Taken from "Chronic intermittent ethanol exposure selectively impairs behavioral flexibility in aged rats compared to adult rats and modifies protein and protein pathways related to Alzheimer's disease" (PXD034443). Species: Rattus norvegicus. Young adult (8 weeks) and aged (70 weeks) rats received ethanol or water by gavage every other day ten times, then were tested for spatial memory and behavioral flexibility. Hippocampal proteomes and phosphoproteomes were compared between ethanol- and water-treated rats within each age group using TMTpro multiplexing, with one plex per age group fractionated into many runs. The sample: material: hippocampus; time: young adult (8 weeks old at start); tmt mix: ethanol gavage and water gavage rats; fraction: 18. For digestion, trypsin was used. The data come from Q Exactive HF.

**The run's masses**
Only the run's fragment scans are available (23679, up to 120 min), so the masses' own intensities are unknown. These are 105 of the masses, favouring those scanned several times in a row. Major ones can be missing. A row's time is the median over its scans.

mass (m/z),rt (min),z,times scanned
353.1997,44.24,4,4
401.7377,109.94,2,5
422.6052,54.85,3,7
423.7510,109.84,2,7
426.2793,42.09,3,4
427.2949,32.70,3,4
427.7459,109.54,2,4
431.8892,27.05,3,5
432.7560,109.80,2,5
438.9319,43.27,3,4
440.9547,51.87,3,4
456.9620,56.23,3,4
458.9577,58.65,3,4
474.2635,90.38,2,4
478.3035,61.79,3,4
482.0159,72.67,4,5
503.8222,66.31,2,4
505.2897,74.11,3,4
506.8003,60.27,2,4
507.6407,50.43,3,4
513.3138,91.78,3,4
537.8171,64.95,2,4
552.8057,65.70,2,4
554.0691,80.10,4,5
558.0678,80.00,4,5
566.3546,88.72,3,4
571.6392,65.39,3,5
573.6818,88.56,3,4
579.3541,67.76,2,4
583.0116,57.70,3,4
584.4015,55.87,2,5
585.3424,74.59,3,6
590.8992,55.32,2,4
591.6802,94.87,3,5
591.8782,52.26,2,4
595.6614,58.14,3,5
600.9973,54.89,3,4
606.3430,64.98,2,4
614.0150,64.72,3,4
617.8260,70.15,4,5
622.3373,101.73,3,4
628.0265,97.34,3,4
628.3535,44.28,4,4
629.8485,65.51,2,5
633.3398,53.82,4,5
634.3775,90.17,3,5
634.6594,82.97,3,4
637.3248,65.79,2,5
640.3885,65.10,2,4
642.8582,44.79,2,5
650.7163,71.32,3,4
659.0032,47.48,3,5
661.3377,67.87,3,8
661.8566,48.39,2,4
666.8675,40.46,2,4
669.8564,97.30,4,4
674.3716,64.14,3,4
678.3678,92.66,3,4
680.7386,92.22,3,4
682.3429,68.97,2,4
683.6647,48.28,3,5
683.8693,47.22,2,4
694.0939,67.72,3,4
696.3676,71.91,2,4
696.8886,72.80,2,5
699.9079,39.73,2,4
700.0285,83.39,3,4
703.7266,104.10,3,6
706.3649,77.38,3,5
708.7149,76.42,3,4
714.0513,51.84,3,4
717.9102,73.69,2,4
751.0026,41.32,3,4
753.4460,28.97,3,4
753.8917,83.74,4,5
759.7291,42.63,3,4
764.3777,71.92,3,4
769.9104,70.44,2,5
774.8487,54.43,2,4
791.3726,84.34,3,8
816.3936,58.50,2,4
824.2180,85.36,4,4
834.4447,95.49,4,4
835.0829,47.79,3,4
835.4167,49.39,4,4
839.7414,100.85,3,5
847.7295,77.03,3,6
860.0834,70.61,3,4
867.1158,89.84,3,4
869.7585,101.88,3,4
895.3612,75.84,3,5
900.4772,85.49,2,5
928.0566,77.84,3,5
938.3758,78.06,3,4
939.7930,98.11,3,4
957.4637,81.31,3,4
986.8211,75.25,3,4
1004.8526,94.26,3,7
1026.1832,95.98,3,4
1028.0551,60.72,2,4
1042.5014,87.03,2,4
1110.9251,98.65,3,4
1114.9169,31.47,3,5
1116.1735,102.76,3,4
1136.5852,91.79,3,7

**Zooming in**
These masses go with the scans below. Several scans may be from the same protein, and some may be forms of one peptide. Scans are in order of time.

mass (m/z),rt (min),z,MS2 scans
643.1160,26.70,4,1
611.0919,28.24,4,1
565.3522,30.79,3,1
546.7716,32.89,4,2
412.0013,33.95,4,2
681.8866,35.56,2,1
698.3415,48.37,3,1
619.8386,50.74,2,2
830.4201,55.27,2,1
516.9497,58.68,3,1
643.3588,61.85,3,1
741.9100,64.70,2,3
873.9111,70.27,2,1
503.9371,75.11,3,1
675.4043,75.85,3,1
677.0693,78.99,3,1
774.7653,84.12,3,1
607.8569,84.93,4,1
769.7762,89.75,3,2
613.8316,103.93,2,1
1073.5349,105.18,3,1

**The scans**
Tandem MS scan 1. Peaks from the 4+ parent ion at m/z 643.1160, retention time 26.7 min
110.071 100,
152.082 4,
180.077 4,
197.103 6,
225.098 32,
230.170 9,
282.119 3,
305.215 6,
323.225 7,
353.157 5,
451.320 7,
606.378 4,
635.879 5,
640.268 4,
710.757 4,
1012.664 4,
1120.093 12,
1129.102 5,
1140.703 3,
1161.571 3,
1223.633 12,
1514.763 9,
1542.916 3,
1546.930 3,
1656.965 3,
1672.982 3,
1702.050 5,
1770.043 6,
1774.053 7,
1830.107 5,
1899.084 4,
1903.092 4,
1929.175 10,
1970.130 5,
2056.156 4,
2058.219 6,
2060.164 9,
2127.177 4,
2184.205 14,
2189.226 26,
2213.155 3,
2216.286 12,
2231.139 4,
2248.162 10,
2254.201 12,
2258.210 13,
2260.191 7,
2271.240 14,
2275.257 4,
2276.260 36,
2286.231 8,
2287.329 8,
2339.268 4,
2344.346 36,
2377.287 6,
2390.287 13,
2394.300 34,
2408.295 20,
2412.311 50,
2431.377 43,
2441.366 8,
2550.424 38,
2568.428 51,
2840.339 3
Ranking: {"HSGASAEVQK[TMTpro]EEEK[TMTpro]K[TMTpro]": 0.85, "something unlisted": 0.15}
From: DnaJ homolog subfamily C member 7 (Dnajc7, A0A0G2K435)
Peak identities:
110.071 imm H
225.098 b2+
451.320 y1+
197.103 a2+
305.215 tag ion
353.157 b4+
635.879 y5++
1012.664 y3+
640.268 b7+
710.757 y10+++
282.119 b3+

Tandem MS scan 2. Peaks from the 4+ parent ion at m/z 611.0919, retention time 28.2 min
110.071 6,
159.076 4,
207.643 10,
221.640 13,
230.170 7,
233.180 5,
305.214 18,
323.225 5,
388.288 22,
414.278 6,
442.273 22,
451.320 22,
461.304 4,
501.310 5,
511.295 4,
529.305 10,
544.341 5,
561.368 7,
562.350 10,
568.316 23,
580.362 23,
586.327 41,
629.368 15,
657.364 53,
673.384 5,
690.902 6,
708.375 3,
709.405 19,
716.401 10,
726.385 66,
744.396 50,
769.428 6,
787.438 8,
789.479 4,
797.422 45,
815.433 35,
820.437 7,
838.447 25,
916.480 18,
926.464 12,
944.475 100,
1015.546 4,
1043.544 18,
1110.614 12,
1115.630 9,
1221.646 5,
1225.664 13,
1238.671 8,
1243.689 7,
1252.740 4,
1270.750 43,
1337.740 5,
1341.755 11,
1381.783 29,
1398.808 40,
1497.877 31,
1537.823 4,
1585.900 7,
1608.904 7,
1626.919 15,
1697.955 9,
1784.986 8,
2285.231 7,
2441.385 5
Ranking: {"[TMTpro]-HSGASAEVQK[TMTpro]EEEK[TMTpro]": 0.99}
From: DnaJ homolog subfamily C member 7 (Dnajc7, A0A0G2K435)
Peak identities:
944.475 b7+
726.385 b5-H2O+
657.364 b4+
744.396 b5+
797.422 b6-H2O+
1270.750 y5+
586.327 b3+
1398.808 y6+
815.433 b6+
1497.877 y7+
1381.783 y6-NH3+
838.447 y4+
568.316 b3-H2O+
580.362 y2+
451.320 y1+
442.273 b1+
709.405 y3+
916.480 a7+
305.214 tag ion
1043.544 b8+
1626.919 y8+
629.368 a4+
221.640 b1++
926.464 b7-H2O+
562.350 y2-H2O+
716.401 a5+
529.305 b2+
1697.955 y9+
1784.986 y10+
787.438 a6+
561.368 internal-QK[TMTpro]
1608.904 y8-H2O+
820.437 y4-H2O+
1585.900 b10-H2O+
414.278 a1+
690.902 y6-H2O++
110.071 imm H
501.310 a2+
511.295 b2-H2O+
1015.546 a8+
159.076 internal-AS
789.479 internal-EVQK[TMTpro]
1252.740 y5-H2O+

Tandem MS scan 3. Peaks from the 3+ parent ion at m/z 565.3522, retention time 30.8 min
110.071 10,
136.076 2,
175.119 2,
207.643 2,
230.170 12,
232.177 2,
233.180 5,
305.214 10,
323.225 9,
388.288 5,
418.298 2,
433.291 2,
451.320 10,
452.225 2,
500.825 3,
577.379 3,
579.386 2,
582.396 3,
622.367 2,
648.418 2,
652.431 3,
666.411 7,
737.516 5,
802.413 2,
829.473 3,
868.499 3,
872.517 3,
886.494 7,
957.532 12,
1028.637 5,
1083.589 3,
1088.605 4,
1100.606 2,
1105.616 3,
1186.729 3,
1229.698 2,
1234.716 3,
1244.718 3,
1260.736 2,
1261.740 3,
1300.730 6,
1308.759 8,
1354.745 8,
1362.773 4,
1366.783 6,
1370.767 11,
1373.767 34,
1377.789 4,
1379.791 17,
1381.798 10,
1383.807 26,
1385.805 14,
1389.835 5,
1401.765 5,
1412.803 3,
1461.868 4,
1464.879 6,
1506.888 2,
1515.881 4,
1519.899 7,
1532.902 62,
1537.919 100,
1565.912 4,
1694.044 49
Ranking: {"[TMTpro]-K[TMTpro]AGYTNK[TMTpro]": 0.90}
From: N-acetylgalactosamine-6-sulfatase (Galns, Q32KJ6)
Peak identities:
1694.044 prec+
957.532 y6+
451.320 y1+
305.214 tag ion
666.411 y3+
886.494 y5+
1028.637 b4+
737.516 b1+
829.473 y4+
136.076 imm Y
622.367 b6++
433.291 b3++

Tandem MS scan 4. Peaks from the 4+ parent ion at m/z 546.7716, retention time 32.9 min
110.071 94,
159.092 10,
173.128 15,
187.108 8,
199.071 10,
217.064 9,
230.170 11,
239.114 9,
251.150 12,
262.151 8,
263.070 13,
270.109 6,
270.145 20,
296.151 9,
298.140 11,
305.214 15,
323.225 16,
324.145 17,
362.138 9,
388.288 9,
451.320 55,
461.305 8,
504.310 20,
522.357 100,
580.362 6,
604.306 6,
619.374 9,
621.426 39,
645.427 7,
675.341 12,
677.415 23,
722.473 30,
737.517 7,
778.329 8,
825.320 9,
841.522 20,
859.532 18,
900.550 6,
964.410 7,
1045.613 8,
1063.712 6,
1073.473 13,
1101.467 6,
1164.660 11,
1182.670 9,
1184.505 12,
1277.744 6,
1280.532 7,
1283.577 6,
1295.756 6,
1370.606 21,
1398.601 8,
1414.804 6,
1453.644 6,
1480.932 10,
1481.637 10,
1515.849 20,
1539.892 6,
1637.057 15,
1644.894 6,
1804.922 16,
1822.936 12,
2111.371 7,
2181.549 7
Ranking: {"M[Oxidation]DVC[Carbamidomethyl]ETHLHWHTVAK[TMTpro]": 0.99}
From: Amyloid-beta precursor protein (App, P08592)
Peak identities:
522.357 y2+
110.071 imm H
451.320 y1+
621.426 y3+
722.473 y4+
1515.849 y10-H2O+
841.522 y5-H2O+
859.532 y5+
324.145 internal-HW
1804.922 y12-H2O+
305.214 tag ion
263.070 b2+
1822.936 y12+
251.150 internal-HL
298.140 b3-CH4SO+
1164.660 y7-H2O+
159.092 imm W
199.071 b2-CH4SO+
1182.670 y7+
296.151 internal-HW-CO
239.114 internal-TH
825.320 b7-CH4SO+
362.138 b3+
1398.601 b11-CH4SO+
1045.613 y6+
1414.804 y9-H2O+
1644.894 y11-H2O+
1277.744 y8-H2O+
1295.756 y8+

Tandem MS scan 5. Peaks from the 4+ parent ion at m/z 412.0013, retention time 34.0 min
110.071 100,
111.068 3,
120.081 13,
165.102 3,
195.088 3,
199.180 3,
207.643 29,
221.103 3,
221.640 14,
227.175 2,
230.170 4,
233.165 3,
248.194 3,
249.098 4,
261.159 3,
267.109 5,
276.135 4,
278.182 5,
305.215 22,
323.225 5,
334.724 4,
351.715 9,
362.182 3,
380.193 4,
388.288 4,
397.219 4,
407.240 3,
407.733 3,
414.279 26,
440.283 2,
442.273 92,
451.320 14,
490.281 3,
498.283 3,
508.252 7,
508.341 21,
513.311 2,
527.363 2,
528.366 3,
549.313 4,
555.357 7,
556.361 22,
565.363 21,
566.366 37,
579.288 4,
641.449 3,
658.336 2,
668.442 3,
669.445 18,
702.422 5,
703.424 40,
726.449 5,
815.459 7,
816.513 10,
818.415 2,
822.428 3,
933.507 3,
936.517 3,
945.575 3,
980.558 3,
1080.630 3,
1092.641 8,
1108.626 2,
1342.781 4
Ranking: {"[TMTpro]-HILFQHGGK[TMTpro]": 0.99}
From: F-box only protein 6 (Fbxo6, Q923V4)
Peak identities:
110.071 imm H
442.273 b1+
414.279 a1+
305.215 tag ion
508.341 y2+
565.363 y3+
221.640 b1++
451.320 y1+
120.081 imm F
351.715 y4++
555.357 b2+
278.182 b2++
702.422 y4+
276.135 internal-FQ
334.724 b3++
195.088 internal-HG
233.165 internal-LF-CO
1080.630 b6+
668.442 b3+
261.159 internal-LF
199.180 internal-IL-CO
527.363 a2+
227.175 internal-IL

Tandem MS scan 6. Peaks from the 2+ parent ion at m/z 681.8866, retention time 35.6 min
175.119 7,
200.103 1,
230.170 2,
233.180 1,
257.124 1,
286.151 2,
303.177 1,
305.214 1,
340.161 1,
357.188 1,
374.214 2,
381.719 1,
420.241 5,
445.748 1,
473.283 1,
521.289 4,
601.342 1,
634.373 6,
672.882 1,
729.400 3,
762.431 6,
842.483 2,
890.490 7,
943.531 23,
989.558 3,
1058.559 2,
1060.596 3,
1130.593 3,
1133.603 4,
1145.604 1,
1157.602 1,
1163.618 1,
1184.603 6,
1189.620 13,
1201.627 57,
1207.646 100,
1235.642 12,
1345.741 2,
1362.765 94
Ranking: {"[TMTpro]-DTIQQVAQR": 0.99}
From: Oxidation resistance protein 1 (Oxr1, Q4V8B0)
Peak identities:
1362.765 prec+
943.531 y8+
175.119 y1+
890.490 b5+
634.373 b3+
762.431 b4+
420.241 b1+
521.289 b2+
989.558 b6+
1060.596 b7+
729.400 y6+
842.483 y7+
374.214 y3+
286.151 y2-NH3+
601.342 y5+
672.882 prec-H2O++
357.188 y3-NH3+
473.283 y4+
305.214 tag ion
303.177 y2+

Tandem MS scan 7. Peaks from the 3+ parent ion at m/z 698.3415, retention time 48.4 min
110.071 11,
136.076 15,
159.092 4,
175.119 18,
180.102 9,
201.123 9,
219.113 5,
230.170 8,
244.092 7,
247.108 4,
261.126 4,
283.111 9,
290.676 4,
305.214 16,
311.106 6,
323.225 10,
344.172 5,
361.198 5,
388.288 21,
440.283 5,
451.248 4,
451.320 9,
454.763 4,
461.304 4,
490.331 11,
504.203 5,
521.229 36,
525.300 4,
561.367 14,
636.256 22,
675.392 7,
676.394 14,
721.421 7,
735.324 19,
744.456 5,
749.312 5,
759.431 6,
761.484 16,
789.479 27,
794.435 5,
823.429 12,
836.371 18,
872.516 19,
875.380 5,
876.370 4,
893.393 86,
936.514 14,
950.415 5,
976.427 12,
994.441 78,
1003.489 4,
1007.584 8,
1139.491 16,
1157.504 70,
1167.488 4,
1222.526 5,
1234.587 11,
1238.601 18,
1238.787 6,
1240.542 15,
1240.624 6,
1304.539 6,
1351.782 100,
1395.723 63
Ranking: {"K[TMTpro]GADIM[Oxidation]YTGTVDC[Carbamidomethyl]WR": 0.85, "[TMTpro]-KGADIM[Oxidation]YTGTVDC[Carbamidomethyl]WR": 0.10}
Too few site-determining ions to place the modification firmly.
From: ADP/ATP translocase 1 (Slc25a4, Q05962)
Peak identities under the best match:
893.393 y7+
994.441 y8+
1157.504 y9+
521.229 y3+
789.479 b5+
636.256 y4+
735.324 y5+
872.516 b6-CH4SO+
836.371 y6+
175.119 y1+
761.484 a5+
1139.491 y9-H2O+
305.214 tag ion
1240.542 y10-CH4SO+
136.076 imm Y
936.514 b6+
676.394 b4+
561.367 b3+
976.427 y8-H2O+
490.331 b2+
283.111 internal-M[Oxidation]Y-CO
201.123 internal-TV
244.092 internal-GAD
1304.539 y10+
1240.624 b9-NH3+
311.106 internal-M[Oxidation]Y
344.172 y2-NH3+
361.198 y2+
504.203 y3-NH3+
875.380 y7-H2O+
261.126 internal-IM[Oxidation]
876.370 y7-NH3+
159.092 imm W

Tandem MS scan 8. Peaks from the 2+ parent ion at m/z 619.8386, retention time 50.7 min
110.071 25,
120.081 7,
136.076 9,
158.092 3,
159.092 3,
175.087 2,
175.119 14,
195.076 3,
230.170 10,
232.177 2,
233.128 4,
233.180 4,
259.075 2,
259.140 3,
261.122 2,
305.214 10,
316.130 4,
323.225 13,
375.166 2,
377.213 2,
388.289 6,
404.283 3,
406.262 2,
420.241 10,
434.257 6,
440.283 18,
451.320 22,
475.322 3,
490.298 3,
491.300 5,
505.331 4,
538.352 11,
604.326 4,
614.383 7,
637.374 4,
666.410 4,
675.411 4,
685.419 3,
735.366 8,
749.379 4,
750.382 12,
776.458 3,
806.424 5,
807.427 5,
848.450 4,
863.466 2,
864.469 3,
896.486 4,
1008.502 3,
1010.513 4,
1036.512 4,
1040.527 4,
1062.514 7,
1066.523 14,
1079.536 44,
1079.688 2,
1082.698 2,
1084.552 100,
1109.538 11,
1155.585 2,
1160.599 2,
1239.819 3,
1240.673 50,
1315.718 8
Ranking: {"[TMTpro]-EWEITTR": 0.90}
From: Oxidation resistance protein 1 (Oxr1, Q4V8B0)
Peak identities:
175.119 y1+
305.214 tag ion
434.257 b1+
749.379 b3+
490.298 y4+
159.092 imm W
158.092 y1-NH3+
259.140 y2-NH3+
406.262 a1+
377.213 y3+

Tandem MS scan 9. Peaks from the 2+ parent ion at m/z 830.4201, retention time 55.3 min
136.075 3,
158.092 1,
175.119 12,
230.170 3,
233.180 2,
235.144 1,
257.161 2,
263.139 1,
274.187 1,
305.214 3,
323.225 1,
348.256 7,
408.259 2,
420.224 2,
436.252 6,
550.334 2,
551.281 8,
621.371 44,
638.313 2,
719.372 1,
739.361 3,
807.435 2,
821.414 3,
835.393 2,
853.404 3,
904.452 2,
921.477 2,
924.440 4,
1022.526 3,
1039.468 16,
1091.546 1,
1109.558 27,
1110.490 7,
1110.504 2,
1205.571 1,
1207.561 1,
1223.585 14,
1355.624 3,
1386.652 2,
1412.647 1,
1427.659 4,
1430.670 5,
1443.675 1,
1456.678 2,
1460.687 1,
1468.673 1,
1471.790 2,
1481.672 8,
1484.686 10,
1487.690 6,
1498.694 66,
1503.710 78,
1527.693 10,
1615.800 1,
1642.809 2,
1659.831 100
Ranking: {"[TMTpro]-MDSTNADALYVR": 0.99}
From: DnaJ homolog subfamily C member 7 (Dnajc7, A0A0G2K435)
Peak identities:
1659.831 prec+
621.371 y5+
1109.558 y10+
1039.468 b7+
1223.585 b9+
175.119 y1+
551.281 b2+
436.252 b1+
924.440 b6+
136.075 imm Y
821.414 prec-H2O++
739.361 b4+
305.214 tag ion
853.404 b5+
1022.526 y9+
638.313 b3+
420.224 y3-NH3+
1110.504 b8+
807.435 y7+
921.477 y8+
408.259 a1+
257.161 y2-NH3+
1386.652 b10+
550.334 y4+
904.452 y8-NH3+
835.393 b5-H2O+
719.372 y6-NH3+
274.187 y2+
1091.546 y10-H2O+
158.092 y1-NH3+
1207.561 y11-NH3+
1205.571 b9-H2O+

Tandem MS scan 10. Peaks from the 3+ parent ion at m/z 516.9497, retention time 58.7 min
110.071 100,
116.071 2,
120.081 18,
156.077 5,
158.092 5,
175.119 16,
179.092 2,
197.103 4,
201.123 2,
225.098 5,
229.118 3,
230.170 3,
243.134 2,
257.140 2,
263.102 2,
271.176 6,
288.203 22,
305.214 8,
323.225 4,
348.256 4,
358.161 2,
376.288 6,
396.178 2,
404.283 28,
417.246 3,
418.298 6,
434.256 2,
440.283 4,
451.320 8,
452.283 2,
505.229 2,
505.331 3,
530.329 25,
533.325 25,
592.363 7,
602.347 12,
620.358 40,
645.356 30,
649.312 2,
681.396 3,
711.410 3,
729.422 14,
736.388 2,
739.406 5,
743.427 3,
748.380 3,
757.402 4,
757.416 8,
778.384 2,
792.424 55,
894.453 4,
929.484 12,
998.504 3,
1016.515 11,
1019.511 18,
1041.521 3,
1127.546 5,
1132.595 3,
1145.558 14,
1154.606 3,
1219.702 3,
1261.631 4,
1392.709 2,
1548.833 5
Ranking: {"[TMTpro]-VESHFDLELR": 0.99}
From: Pre-mRNA-processing-splicing factor 8 (Prpf8, G3V6H2)
Peak identities:
110.071 imm H
792.424 y6+
620.358 b3+
645.356 y5+
404.283 b1+
533.325 b2+
530.329 y4+
288.203 y2+
1019.511 b6+
120.081 imm F
175.119 y1+
729.422 a4+
1145.558 y9+
929.484 y7+
602.347 b3-H2O+
1016.515 y8+
305.214 tag ion
757.416 b4+
592.363 a3+
376.288 a1+
271.176 y2-NH3+
1548.833 prec+
158.092 y1-NH3+
1127.546 y9-H2O+
225.098 internal-SH
739.406 b4-H2O+
1261.631 b8+
197.103 internal-SH-CO
417.246 y3+
505.331 a2+
229.118 internal-DL
998.504 y8-H2O+
1132.595 b7+
201.123 internal-DL-CO
358.161 internal-DLE
243.134 internal-LE
263.102 internal-FD
505.229 internal-FDLE

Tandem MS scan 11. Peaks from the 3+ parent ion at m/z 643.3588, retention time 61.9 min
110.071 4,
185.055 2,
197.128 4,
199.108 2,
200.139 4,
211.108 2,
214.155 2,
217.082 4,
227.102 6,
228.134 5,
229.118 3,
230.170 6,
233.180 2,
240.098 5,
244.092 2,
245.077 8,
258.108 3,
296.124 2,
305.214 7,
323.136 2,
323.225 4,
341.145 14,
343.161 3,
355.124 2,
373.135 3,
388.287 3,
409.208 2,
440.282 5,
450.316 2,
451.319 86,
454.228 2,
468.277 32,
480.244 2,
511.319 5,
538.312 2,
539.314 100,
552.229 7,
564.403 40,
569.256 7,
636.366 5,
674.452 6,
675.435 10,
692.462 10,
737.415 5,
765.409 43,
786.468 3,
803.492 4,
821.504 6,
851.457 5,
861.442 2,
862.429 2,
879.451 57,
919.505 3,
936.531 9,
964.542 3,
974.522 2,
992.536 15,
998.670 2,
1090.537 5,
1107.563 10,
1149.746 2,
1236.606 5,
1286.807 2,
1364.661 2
Ranking: {"[TMTpro]-YAPENLDEQIK[TMTpro]": 0.99}
From: Complex I assembly factor ACAD9, mitochondrial (Acad9, B1WC61)
Peak identities:
539.314 b2+
451.319 y1+
879.451 b5+
765.409 b4+
564.403 y2+
468.277 b1+
992.536 b6+
341.145 internal-PEN
692.462 y3+
675.435 y3-NH3+
1107.563 b7+
936.531 y5+
245.077 internal-DE
305.214 tag ion
569.256 internal-PENLD
821.504 y4+
227.102 internal-PE
674.452 y3-H2O+
440.282 a1+
851.457 a5+
636.366 b3+
1090.537 b7-NH3+
240.098 internal-EQ-H2O
511.319 a2+
228.134 internal-NL
737.415 a4+
1236.606 b8+
803.492 y4-H2O+
217.082 internal-DE-CO
200.139 internal-NL-CO
229.118 internal-LD
258.108 internal-EQ
964.542 a6+
373.135 internal-DEQ
919.505 y5-NH3+
343.161 internal-NLD
199.108 internal-PE-CO
861.442 b5-H2O+
974.522 b6-H2O+
1364.661 b9+
454.228 internal-PENL
323.136 internal-PEN-H2O
862.429 b5-NH3+
244.092 internal-EN
355.124 internal-DEQ-H2O

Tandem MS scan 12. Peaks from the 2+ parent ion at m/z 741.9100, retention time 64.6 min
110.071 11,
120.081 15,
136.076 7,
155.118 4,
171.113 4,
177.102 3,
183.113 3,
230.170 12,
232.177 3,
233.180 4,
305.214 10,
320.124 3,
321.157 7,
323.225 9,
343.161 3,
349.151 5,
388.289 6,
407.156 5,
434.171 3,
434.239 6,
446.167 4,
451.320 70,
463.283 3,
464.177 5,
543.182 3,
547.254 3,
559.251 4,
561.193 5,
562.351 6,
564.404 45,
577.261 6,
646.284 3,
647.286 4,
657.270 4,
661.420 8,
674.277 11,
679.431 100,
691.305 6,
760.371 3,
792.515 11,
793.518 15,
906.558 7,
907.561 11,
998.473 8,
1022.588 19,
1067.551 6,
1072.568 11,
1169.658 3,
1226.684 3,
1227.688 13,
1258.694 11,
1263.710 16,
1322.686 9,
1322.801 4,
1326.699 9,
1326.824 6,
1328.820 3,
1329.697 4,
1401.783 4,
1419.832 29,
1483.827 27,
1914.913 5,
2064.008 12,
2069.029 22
Ranking: {"IGSGFDNIDIK[TMTpro]": 0.99}
From: C-terminal-binding protein 1 (Ctbp1, Q9Z2F5)
Peak identities:
679.431 y3+
451.320 y1+
564.404 y2+
120.081 imm F
792.515 y4+
674.277 b7-NH3+
305.214 tag ion
661.420 y3-H2O+
906.558 y5+
577.261 b6+
691.305 b7+
349.151 internal-GSGF
407.156 internal-SGFD
171.113 b2+
559.251 b6-H2O+
434.171 internal-GFDN
343.161 internal-DNI
320.124 internal-GFD

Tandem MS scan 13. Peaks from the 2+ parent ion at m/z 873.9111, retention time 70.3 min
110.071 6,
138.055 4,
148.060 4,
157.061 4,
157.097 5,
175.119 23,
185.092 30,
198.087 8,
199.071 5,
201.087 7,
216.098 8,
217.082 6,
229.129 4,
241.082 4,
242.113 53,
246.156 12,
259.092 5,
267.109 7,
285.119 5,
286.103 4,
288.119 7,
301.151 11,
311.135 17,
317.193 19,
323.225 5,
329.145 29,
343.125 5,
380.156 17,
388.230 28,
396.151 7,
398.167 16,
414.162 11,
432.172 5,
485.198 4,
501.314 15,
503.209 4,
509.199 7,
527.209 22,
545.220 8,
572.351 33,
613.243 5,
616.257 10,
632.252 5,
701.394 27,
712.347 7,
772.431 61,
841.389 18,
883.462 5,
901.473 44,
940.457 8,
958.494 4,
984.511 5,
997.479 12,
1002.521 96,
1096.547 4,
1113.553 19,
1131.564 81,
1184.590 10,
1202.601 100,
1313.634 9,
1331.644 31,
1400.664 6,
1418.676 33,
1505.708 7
Ranking: no peptide assigned

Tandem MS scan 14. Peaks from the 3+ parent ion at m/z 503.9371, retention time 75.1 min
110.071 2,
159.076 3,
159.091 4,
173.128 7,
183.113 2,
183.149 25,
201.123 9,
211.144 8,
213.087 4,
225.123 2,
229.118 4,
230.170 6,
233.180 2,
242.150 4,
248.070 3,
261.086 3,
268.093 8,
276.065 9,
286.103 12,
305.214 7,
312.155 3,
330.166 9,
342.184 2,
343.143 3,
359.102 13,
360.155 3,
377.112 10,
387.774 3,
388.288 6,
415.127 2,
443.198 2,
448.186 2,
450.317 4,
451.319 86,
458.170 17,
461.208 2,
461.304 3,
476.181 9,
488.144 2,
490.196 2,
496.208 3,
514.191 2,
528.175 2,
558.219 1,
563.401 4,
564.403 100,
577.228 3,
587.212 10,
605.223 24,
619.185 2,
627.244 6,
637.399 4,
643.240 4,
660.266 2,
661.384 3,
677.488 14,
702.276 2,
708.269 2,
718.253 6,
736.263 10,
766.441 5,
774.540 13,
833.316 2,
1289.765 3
Ranking: {"DC[Carbamidomethyl]TVEMPILK[TMTpro]": 0.99}
From: C-terminal-binding protein 1 (Ctbp1, Q9Z2F5) (or a close relative)
Peak identities:
564.403 y2+
451.319 y1+
183.149 internal-PI-CO
605.223 b5+
458.170 b4-H2O+
677.488 y3+
359.102 b3-H2O+
774.540 y4+
377.112 b3+
587.212 b5-H2O+
736.263 b6+
276.065 b2+
201.123 internal-TV
330.166 internal-TVE
476.181 b4+
211.144 internal-PI
305.214 tag ion
173.128 internal-TV-CO
718.253 b6-H2O+
229.118 internal-VE
312.155 internal-TVE-H2O
387.774 y4++
577.228 a5+
248.070 a2+
833.316 b7+
490.196 internal-C[Carbamidomethyl]TVE
183.113 internal-TV-H2O
461.208 internal-TVEM
342.184 internal-MPI
448.186 a4+
708.269 a6+

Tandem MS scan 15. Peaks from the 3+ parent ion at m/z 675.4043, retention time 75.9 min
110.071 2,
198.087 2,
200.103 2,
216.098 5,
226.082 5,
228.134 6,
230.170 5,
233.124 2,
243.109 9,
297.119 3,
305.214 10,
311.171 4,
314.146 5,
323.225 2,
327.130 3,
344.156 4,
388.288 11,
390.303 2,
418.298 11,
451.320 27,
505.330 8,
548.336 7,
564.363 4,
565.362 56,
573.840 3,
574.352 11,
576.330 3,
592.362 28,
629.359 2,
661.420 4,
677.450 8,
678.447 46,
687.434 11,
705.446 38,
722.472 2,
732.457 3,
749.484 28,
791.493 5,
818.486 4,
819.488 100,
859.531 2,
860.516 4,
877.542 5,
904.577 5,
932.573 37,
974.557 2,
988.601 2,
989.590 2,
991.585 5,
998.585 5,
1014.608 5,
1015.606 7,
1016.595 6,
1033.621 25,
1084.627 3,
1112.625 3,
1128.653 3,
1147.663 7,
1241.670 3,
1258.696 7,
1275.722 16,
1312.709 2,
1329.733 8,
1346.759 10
Ranking: {"[TMTpro]-LSSLNLTNQALNK[TMTpro]": 0.99}
From: C2 calcium-dependent domain containing 5 (C2cd5, A0ABK0LND7)
Peak identities:
819.488 b5+
565.362 y2+
678.447 y3+
705.446 b4+
932.573 b6+
749.484 y4+
592.362 b3+
451.320 y1+
1033.621 b7+
1275.722 b9+
418.298 b1+
574.352 b3-H2O+
687.434 b4-H2O+
305.214 tag ion
1346.759 b10+
243.109 internal-NQ
505.330 b2+
677.450 a4+
1329.733 b10-NH3+
1015.606 b7-H2O+
1258.696 b9-NH3+
1147.663 b8+
548.336 y2-NH3+
228.134 internal-LN
1016.595 b7-NH3+
791.493 a5+
991.585 y6+
904.577 a6+
877.542 y5+
314.146 internal-NQA
216.098 internal-TN
661.420 y3-NH3+
860.516 y5-NH3+
344.156 internal-TNQ
564.363 a3+
732.457 y4-NH3+
200.103 internal-QA
198.087 internal-TN-H2O
390.303 a1+
974.557 y6-NH3+

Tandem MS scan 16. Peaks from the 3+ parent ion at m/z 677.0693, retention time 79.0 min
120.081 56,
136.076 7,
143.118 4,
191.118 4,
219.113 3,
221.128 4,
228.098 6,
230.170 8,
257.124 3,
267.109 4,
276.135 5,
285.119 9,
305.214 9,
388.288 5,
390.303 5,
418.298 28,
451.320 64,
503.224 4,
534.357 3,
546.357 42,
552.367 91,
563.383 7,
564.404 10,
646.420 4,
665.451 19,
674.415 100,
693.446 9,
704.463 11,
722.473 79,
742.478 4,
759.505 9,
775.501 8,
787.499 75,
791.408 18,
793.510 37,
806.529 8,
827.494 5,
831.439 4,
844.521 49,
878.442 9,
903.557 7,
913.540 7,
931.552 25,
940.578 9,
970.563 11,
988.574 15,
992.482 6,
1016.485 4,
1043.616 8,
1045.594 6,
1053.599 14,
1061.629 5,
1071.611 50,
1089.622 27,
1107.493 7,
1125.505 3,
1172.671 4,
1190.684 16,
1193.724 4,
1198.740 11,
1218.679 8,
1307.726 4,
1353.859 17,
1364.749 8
Ranking: {"[TMTpro]-IQQLGSGTFAGLTK[TMTpro]": 0.99}
From: Extracellular leucine-rich repeat and fibronectin type III domain containing 1 (Elfn1, D3ZZ44)
Peak identities:
674.415 b3+
552.367 y2+
722.473 y4+
787.499 b4+
451.320 y1+
120.081 imm F
1071.611 b8-H2O+
844.521 b5+
546.357 b2+
793.510 y5+
418.298 b1+
1089.622 b8+
931.552 b6+
665.451 y3+
988.574 b7+
970.563 b7-H2O+
704.463 y4-H2O+
759.505 a4+
305.214 tag ion
940.578 y6+
1218.679 b9-H2O+
1364.749 b11+
775.501 y5-H2O+
903.557 a6+
913.540 b6-H2O+
390.303 a1+
827.494 b5-NH3+
276.135 internal-FAG
1061.629 a8+
646.420 a3+
191.118 internal-FA-CO
1307.726 b10+
219.113 internal-FA
257.124 internal-QQ
534.357 y2-H2O+

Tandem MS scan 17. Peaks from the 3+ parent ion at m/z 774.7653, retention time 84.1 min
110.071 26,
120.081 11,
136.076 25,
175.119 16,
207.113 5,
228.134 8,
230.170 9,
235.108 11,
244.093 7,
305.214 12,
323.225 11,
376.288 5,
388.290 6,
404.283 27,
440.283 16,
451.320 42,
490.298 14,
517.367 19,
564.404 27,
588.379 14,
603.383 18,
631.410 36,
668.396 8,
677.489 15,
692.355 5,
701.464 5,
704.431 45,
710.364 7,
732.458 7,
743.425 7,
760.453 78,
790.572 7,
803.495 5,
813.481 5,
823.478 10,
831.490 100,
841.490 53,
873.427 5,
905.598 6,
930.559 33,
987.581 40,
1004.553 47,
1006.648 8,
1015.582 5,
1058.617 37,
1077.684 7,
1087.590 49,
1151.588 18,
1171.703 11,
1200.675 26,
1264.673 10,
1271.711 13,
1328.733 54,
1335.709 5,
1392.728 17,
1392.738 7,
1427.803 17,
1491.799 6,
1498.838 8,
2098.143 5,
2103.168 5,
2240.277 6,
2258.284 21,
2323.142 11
Ranking: {"[TMTpro]-VLNEAVGALM[Oxidation]YHTITLTR": 0.99}
From: C-terminal-binding protein 1 (Ctbp1, Q9Z2F5)
Peak identities:
831.490 b5+
760.453 b4+
1328.733 y12-CH4SO+
841.490 y7+
1087.590 y9-CH4SO+
1004.553 y8+
704.431 y6+
987.581 b7+
1058.617 b8+
631.410 b3+
930.559 b6+
404.283 b1+
110.071 imm H
1200.675 y10-CH4SO+
136.076 imm Y
517.367 b2+
603.383 y5+
1151.588 y9+
1427.803 y13-CH4SO+
1392.728 y12+
175.119 y1+
490.298 y4+
1271.711 y11-CH4SO+
305.214 tag ion
1171.703 b9+
823.478 y7-H2O+
1264.673 y10+
1498.838 y14-CH4SO+
228.134 internal-LN
743.425 b4-NH3+
732.458 a4+
244.093 internal-NE
1491.799 y13+
376.288 a1+
1335.709 y11+
813.481 b5-H2O+
803.495 a5+

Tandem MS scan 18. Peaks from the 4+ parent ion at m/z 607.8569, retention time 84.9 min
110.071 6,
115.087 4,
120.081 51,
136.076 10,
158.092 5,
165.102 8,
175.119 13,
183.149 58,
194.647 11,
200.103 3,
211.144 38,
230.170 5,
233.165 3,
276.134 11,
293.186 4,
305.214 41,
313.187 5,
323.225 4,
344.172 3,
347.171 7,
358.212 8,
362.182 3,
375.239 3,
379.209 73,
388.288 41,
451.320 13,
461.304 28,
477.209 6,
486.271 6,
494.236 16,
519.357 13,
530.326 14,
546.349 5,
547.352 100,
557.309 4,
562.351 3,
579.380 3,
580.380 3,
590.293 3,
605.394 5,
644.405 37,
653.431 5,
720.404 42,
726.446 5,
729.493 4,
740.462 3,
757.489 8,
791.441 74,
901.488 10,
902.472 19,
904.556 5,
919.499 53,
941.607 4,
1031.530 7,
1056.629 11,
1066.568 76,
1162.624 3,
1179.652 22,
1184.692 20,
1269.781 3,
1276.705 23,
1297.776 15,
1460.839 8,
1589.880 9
Ranking: {"[TMTpro]-GFK[TMTpro]DQIYEIFQK[TMTpro]": 0.90}
From: Eukaryotic initiation factor 4A-II (Eif4a2, Q5RKI1)
Peak identities:
120.081 imm F
305.214 tag ion
1184.692 b5+
1297.776 b6+
451.320 y1+
1056.629 b4+
136.076 imm Y
1589.880 b8+
1460.839 b7+
726.446 y3+
941.607 b3+
1269.781 a6+
579.380 y2+
562.351 y2-NH3+

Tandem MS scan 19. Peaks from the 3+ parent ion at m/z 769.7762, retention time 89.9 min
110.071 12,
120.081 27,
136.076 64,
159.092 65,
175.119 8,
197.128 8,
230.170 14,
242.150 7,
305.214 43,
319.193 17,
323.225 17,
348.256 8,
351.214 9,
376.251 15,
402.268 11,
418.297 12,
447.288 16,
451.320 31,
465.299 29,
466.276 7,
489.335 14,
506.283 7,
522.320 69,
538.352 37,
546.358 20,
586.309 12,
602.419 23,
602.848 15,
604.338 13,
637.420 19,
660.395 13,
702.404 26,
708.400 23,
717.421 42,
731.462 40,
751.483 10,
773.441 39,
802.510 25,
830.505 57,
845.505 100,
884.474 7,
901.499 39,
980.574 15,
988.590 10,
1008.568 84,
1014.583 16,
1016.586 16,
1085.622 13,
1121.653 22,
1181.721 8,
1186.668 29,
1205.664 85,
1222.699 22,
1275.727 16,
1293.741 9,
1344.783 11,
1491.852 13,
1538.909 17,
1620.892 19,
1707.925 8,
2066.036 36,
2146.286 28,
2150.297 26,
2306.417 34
Ranking: {"[TMTpro]-LALENYITALQAVPPRPH": 0.99}
From: Amyloid-beta precursor protein (App, P08592)
Peak identities:
845.505 b5+
1205.664 b8-NH3+
1008.568 b6+
136.076 imm Y
305.214 tag ion
731.462 b4+
901.499 y8+
773.441 y7+
1186.668 y11+
702.404 y6+
602.419 b3+
1121.653 b7+
1222.699 b8+
1275.727 b9-H2O+
1014.583 y9+
980.574 a6+
489.335 b2+
1085.622 y10+
418.297 b1+
586.309 y5-NH3+
110.071 imm H
351.214 internal-PPR
1293.741 b9+
197.128 internal-VP
884.474 y8-NH3+
242.150 internal-LQ
506.283 y4+

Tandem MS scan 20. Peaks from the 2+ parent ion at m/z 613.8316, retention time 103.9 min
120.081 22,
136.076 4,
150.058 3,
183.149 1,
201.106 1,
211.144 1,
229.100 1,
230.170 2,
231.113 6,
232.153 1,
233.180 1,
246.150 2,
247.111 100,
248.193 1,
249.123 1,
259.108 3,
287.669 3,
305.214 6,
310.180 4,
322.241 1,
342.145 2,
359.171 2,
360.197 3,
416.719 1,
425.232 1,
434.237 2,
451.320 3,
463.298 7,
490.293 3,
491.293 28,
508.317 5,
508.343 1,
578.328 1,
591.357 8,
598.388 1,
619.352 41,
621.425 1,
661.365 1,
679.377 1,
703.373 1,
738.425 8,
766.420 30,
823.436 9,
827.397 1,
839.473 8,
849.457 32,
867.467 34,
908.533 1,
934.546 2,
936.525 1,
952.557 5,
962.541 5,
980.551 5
Ranking: {"[TMTpro]-WQFTLPM": 0.99}
From: Pre-mRNA-processing-splicing factor 8 (Prpf8, G3V6H2)
Peak identities:
247.111 y2+
619.352 b2+
867.467 b4+
849.457 b4-H2O+
766.420 b3+
491.293 b1+
120.081 imm F
738.425 a3+
591.357 a2+
839.473 a4+
463.298 a1+
231.113 internal-FT-H2O
305.214 tag ion
980.551 b5+
952.557 a5+
962.541 b5-H2O+
360.197 y3+
150.058 y1+
229.100 y2-H2O+
183.149 internal-LP-CO
211.144 internal-LP
249.123 internal-FT

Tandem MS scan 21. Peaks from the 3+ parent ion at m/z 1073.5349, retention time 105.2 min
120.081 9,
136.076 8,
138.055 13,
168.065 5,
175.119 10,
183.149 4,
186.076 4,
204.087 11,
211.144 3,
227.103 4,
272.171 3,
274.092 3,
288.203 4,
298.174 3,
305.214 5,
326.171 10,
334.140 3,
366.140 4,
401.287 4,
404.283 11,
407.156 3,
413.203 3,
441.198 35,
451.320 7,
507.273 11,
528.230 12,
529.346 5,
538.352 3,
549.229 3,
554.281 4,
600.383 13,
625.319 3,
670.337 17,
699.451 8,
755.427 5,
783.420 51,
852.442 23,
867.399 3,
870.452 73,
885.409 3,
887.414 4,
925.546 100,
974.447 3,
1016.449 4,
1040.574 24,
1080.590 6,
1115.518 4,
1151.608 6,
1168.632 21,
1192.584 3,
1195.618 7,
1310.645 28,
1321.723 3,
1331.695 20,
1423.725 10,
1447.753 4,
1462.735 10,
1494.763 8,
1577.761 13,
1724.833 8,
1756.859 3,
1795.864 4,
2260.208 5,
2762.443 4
Ranking: {"[TMTpro]-SDYISPLDDLAFDMYQDPEVAQIIR": 0.99}
From: Centrosomal protein of 104 kDa (Cep104, D3Z8X7)
Peak identities:
925.546 y8+
870.452 b5+
783.420 b4+
441.198 internal-PLDD
1310.645 b9+
1040.574 y9+
852.442 b5-H2O+
1168.632 y10+
1331.695 y11+
670.337 b3+
1577.761 y13+
600.383 y5+
507.273 b2+
175.119 y1+
326.171 internal-PLD
1423.725 b10+
1462.735 y12+
120.081 imm F
1494.763 b11+
699.451 y6+
136.076 imm Y
1724.833 y14+
1195.618 b8+
1080.590 b7+
1151.608 y10-NH3+
755.427 a4+
529.346 y4+
305.214 tag ion
401.287 y3+
554.281 internal-PLDDL
183.149 internal-PL-CO
288.203 y2+
227.103 internal-PE
1795.864 y15+
334.140 internal-AFD
413.203 internal-SPLD
625.319 internal-PLDDLA
407.156 internal-YQD
298.174 internal-ISP
1756.859 b13+
211.144 internal-PL

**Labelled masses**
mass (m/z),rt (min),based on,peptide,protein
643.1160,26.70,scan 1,HSGASAEVQK[TMTpro]EEEK[TMTpro]K[TMTpro],Dnajc7
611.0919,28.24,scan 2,[TMTpro]-HSGASAEVQK[TMTpro]EEEK[TMTpro],Dnajc7
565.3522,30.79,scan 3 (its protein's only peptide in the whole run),[TMTpro]-K[TMTpro]AGYTNK[TMTpro],Galns (rests on one peptide)
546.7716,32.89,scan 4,M[Oxidation]DVC[Carbamidomethyl]ETHLHWHTVAK[TMTpro],App
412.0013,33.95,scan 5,[TMTpro]-HILFQHGGK[TMTpro],Fbxo6
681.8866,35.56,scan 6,[TMTpro]-DTIQQVAQR,Oxr1
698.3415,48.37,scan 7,K[TMTpro]GADIM[Oxidation]YTGTVDC[Carbamidomethyl]WR (site uncertain),Slc25a4
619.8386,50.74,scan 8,[TMTpro]-EWEITTR,Oxr1
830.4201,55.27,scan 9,[TMTpro]-MDSTNADALYVR,Dnajc7
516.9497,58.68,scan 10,[TMTpro]-VESHFDLELR,Prpf8
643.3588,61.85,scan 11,[TMTpro]-YAPENLDEQIK[TMTpro],Acad9
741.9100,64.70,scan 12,IGSGFDNIDIK[TMTpro],Ctbp1
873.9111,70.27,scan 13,unlabelled,-
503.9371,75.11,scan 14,DC[Carbamidomethyl]TVEMPILK[TMTpro],Ctbp1 (or a close relative)
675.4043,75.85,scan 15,[TMTpro]-LSSLNLTNQALNK[TMTpro],C2cd5
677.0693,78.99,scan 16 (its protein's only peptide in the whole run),[TMTpro]-IQQLGSGTFAGLTK[TMTpro],Elfn1 (rests on one peptide)
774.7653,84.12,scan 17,[TMTpro]-VLNEAVGALM[Oxidation]YHTITLTR,Ctbp1
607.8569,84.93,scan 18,[TMTpro]-GFK[TMTpro]DQIYEIFQK[TMTpro],Eif4a2
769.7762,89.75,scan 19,[TMTpro]-LALENYITALQAVPPRPH,App
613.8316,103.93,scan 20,[TMTpro]-WQFTLPM,Prpf8
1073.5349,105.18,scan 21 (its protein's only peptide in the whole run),[TMTpro]-SDYISPLDDLAFDMYQDPEVAQIIR,Cep104 (rests on one peptide)

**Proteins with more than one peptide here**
- Scans 1, 2 and 9: 3 peptides of DnaJ homolog subfamily C member 7 (Dnajc7, A0A0G2K435). These scans cover residues 290-301 and 498-512 of its 579 residues.
- Scans 4 and 19: 2 peptides of Amyloid-beta precursor protein (App, P08592). These scans cover residues 141-155 and 471-488 of its 770 residues.
- Scans 6 and 8: 2 peptides of Oxidation resistance protein 1 (Oxr1, Q4V8B0). These scans cover residues 512-520 and 643-649 of its 839 residues.
- Scans 10 and 20: 2 peptides of Pre-mRNA-processing-splicing factor 8 (Prpf8, G3V6H2). These scans cover residues 228-234 and 677-686 of its 2335 residues.
- Scans 12, 14 and 17: 3 peptides of C-terminal-binding protein 1 (Ctbp1, Q9Z2F5). These scans cover residues 26-35, 55-72 and 87-97 of its 430 residues. 1 of the peptides could also come from a close relative.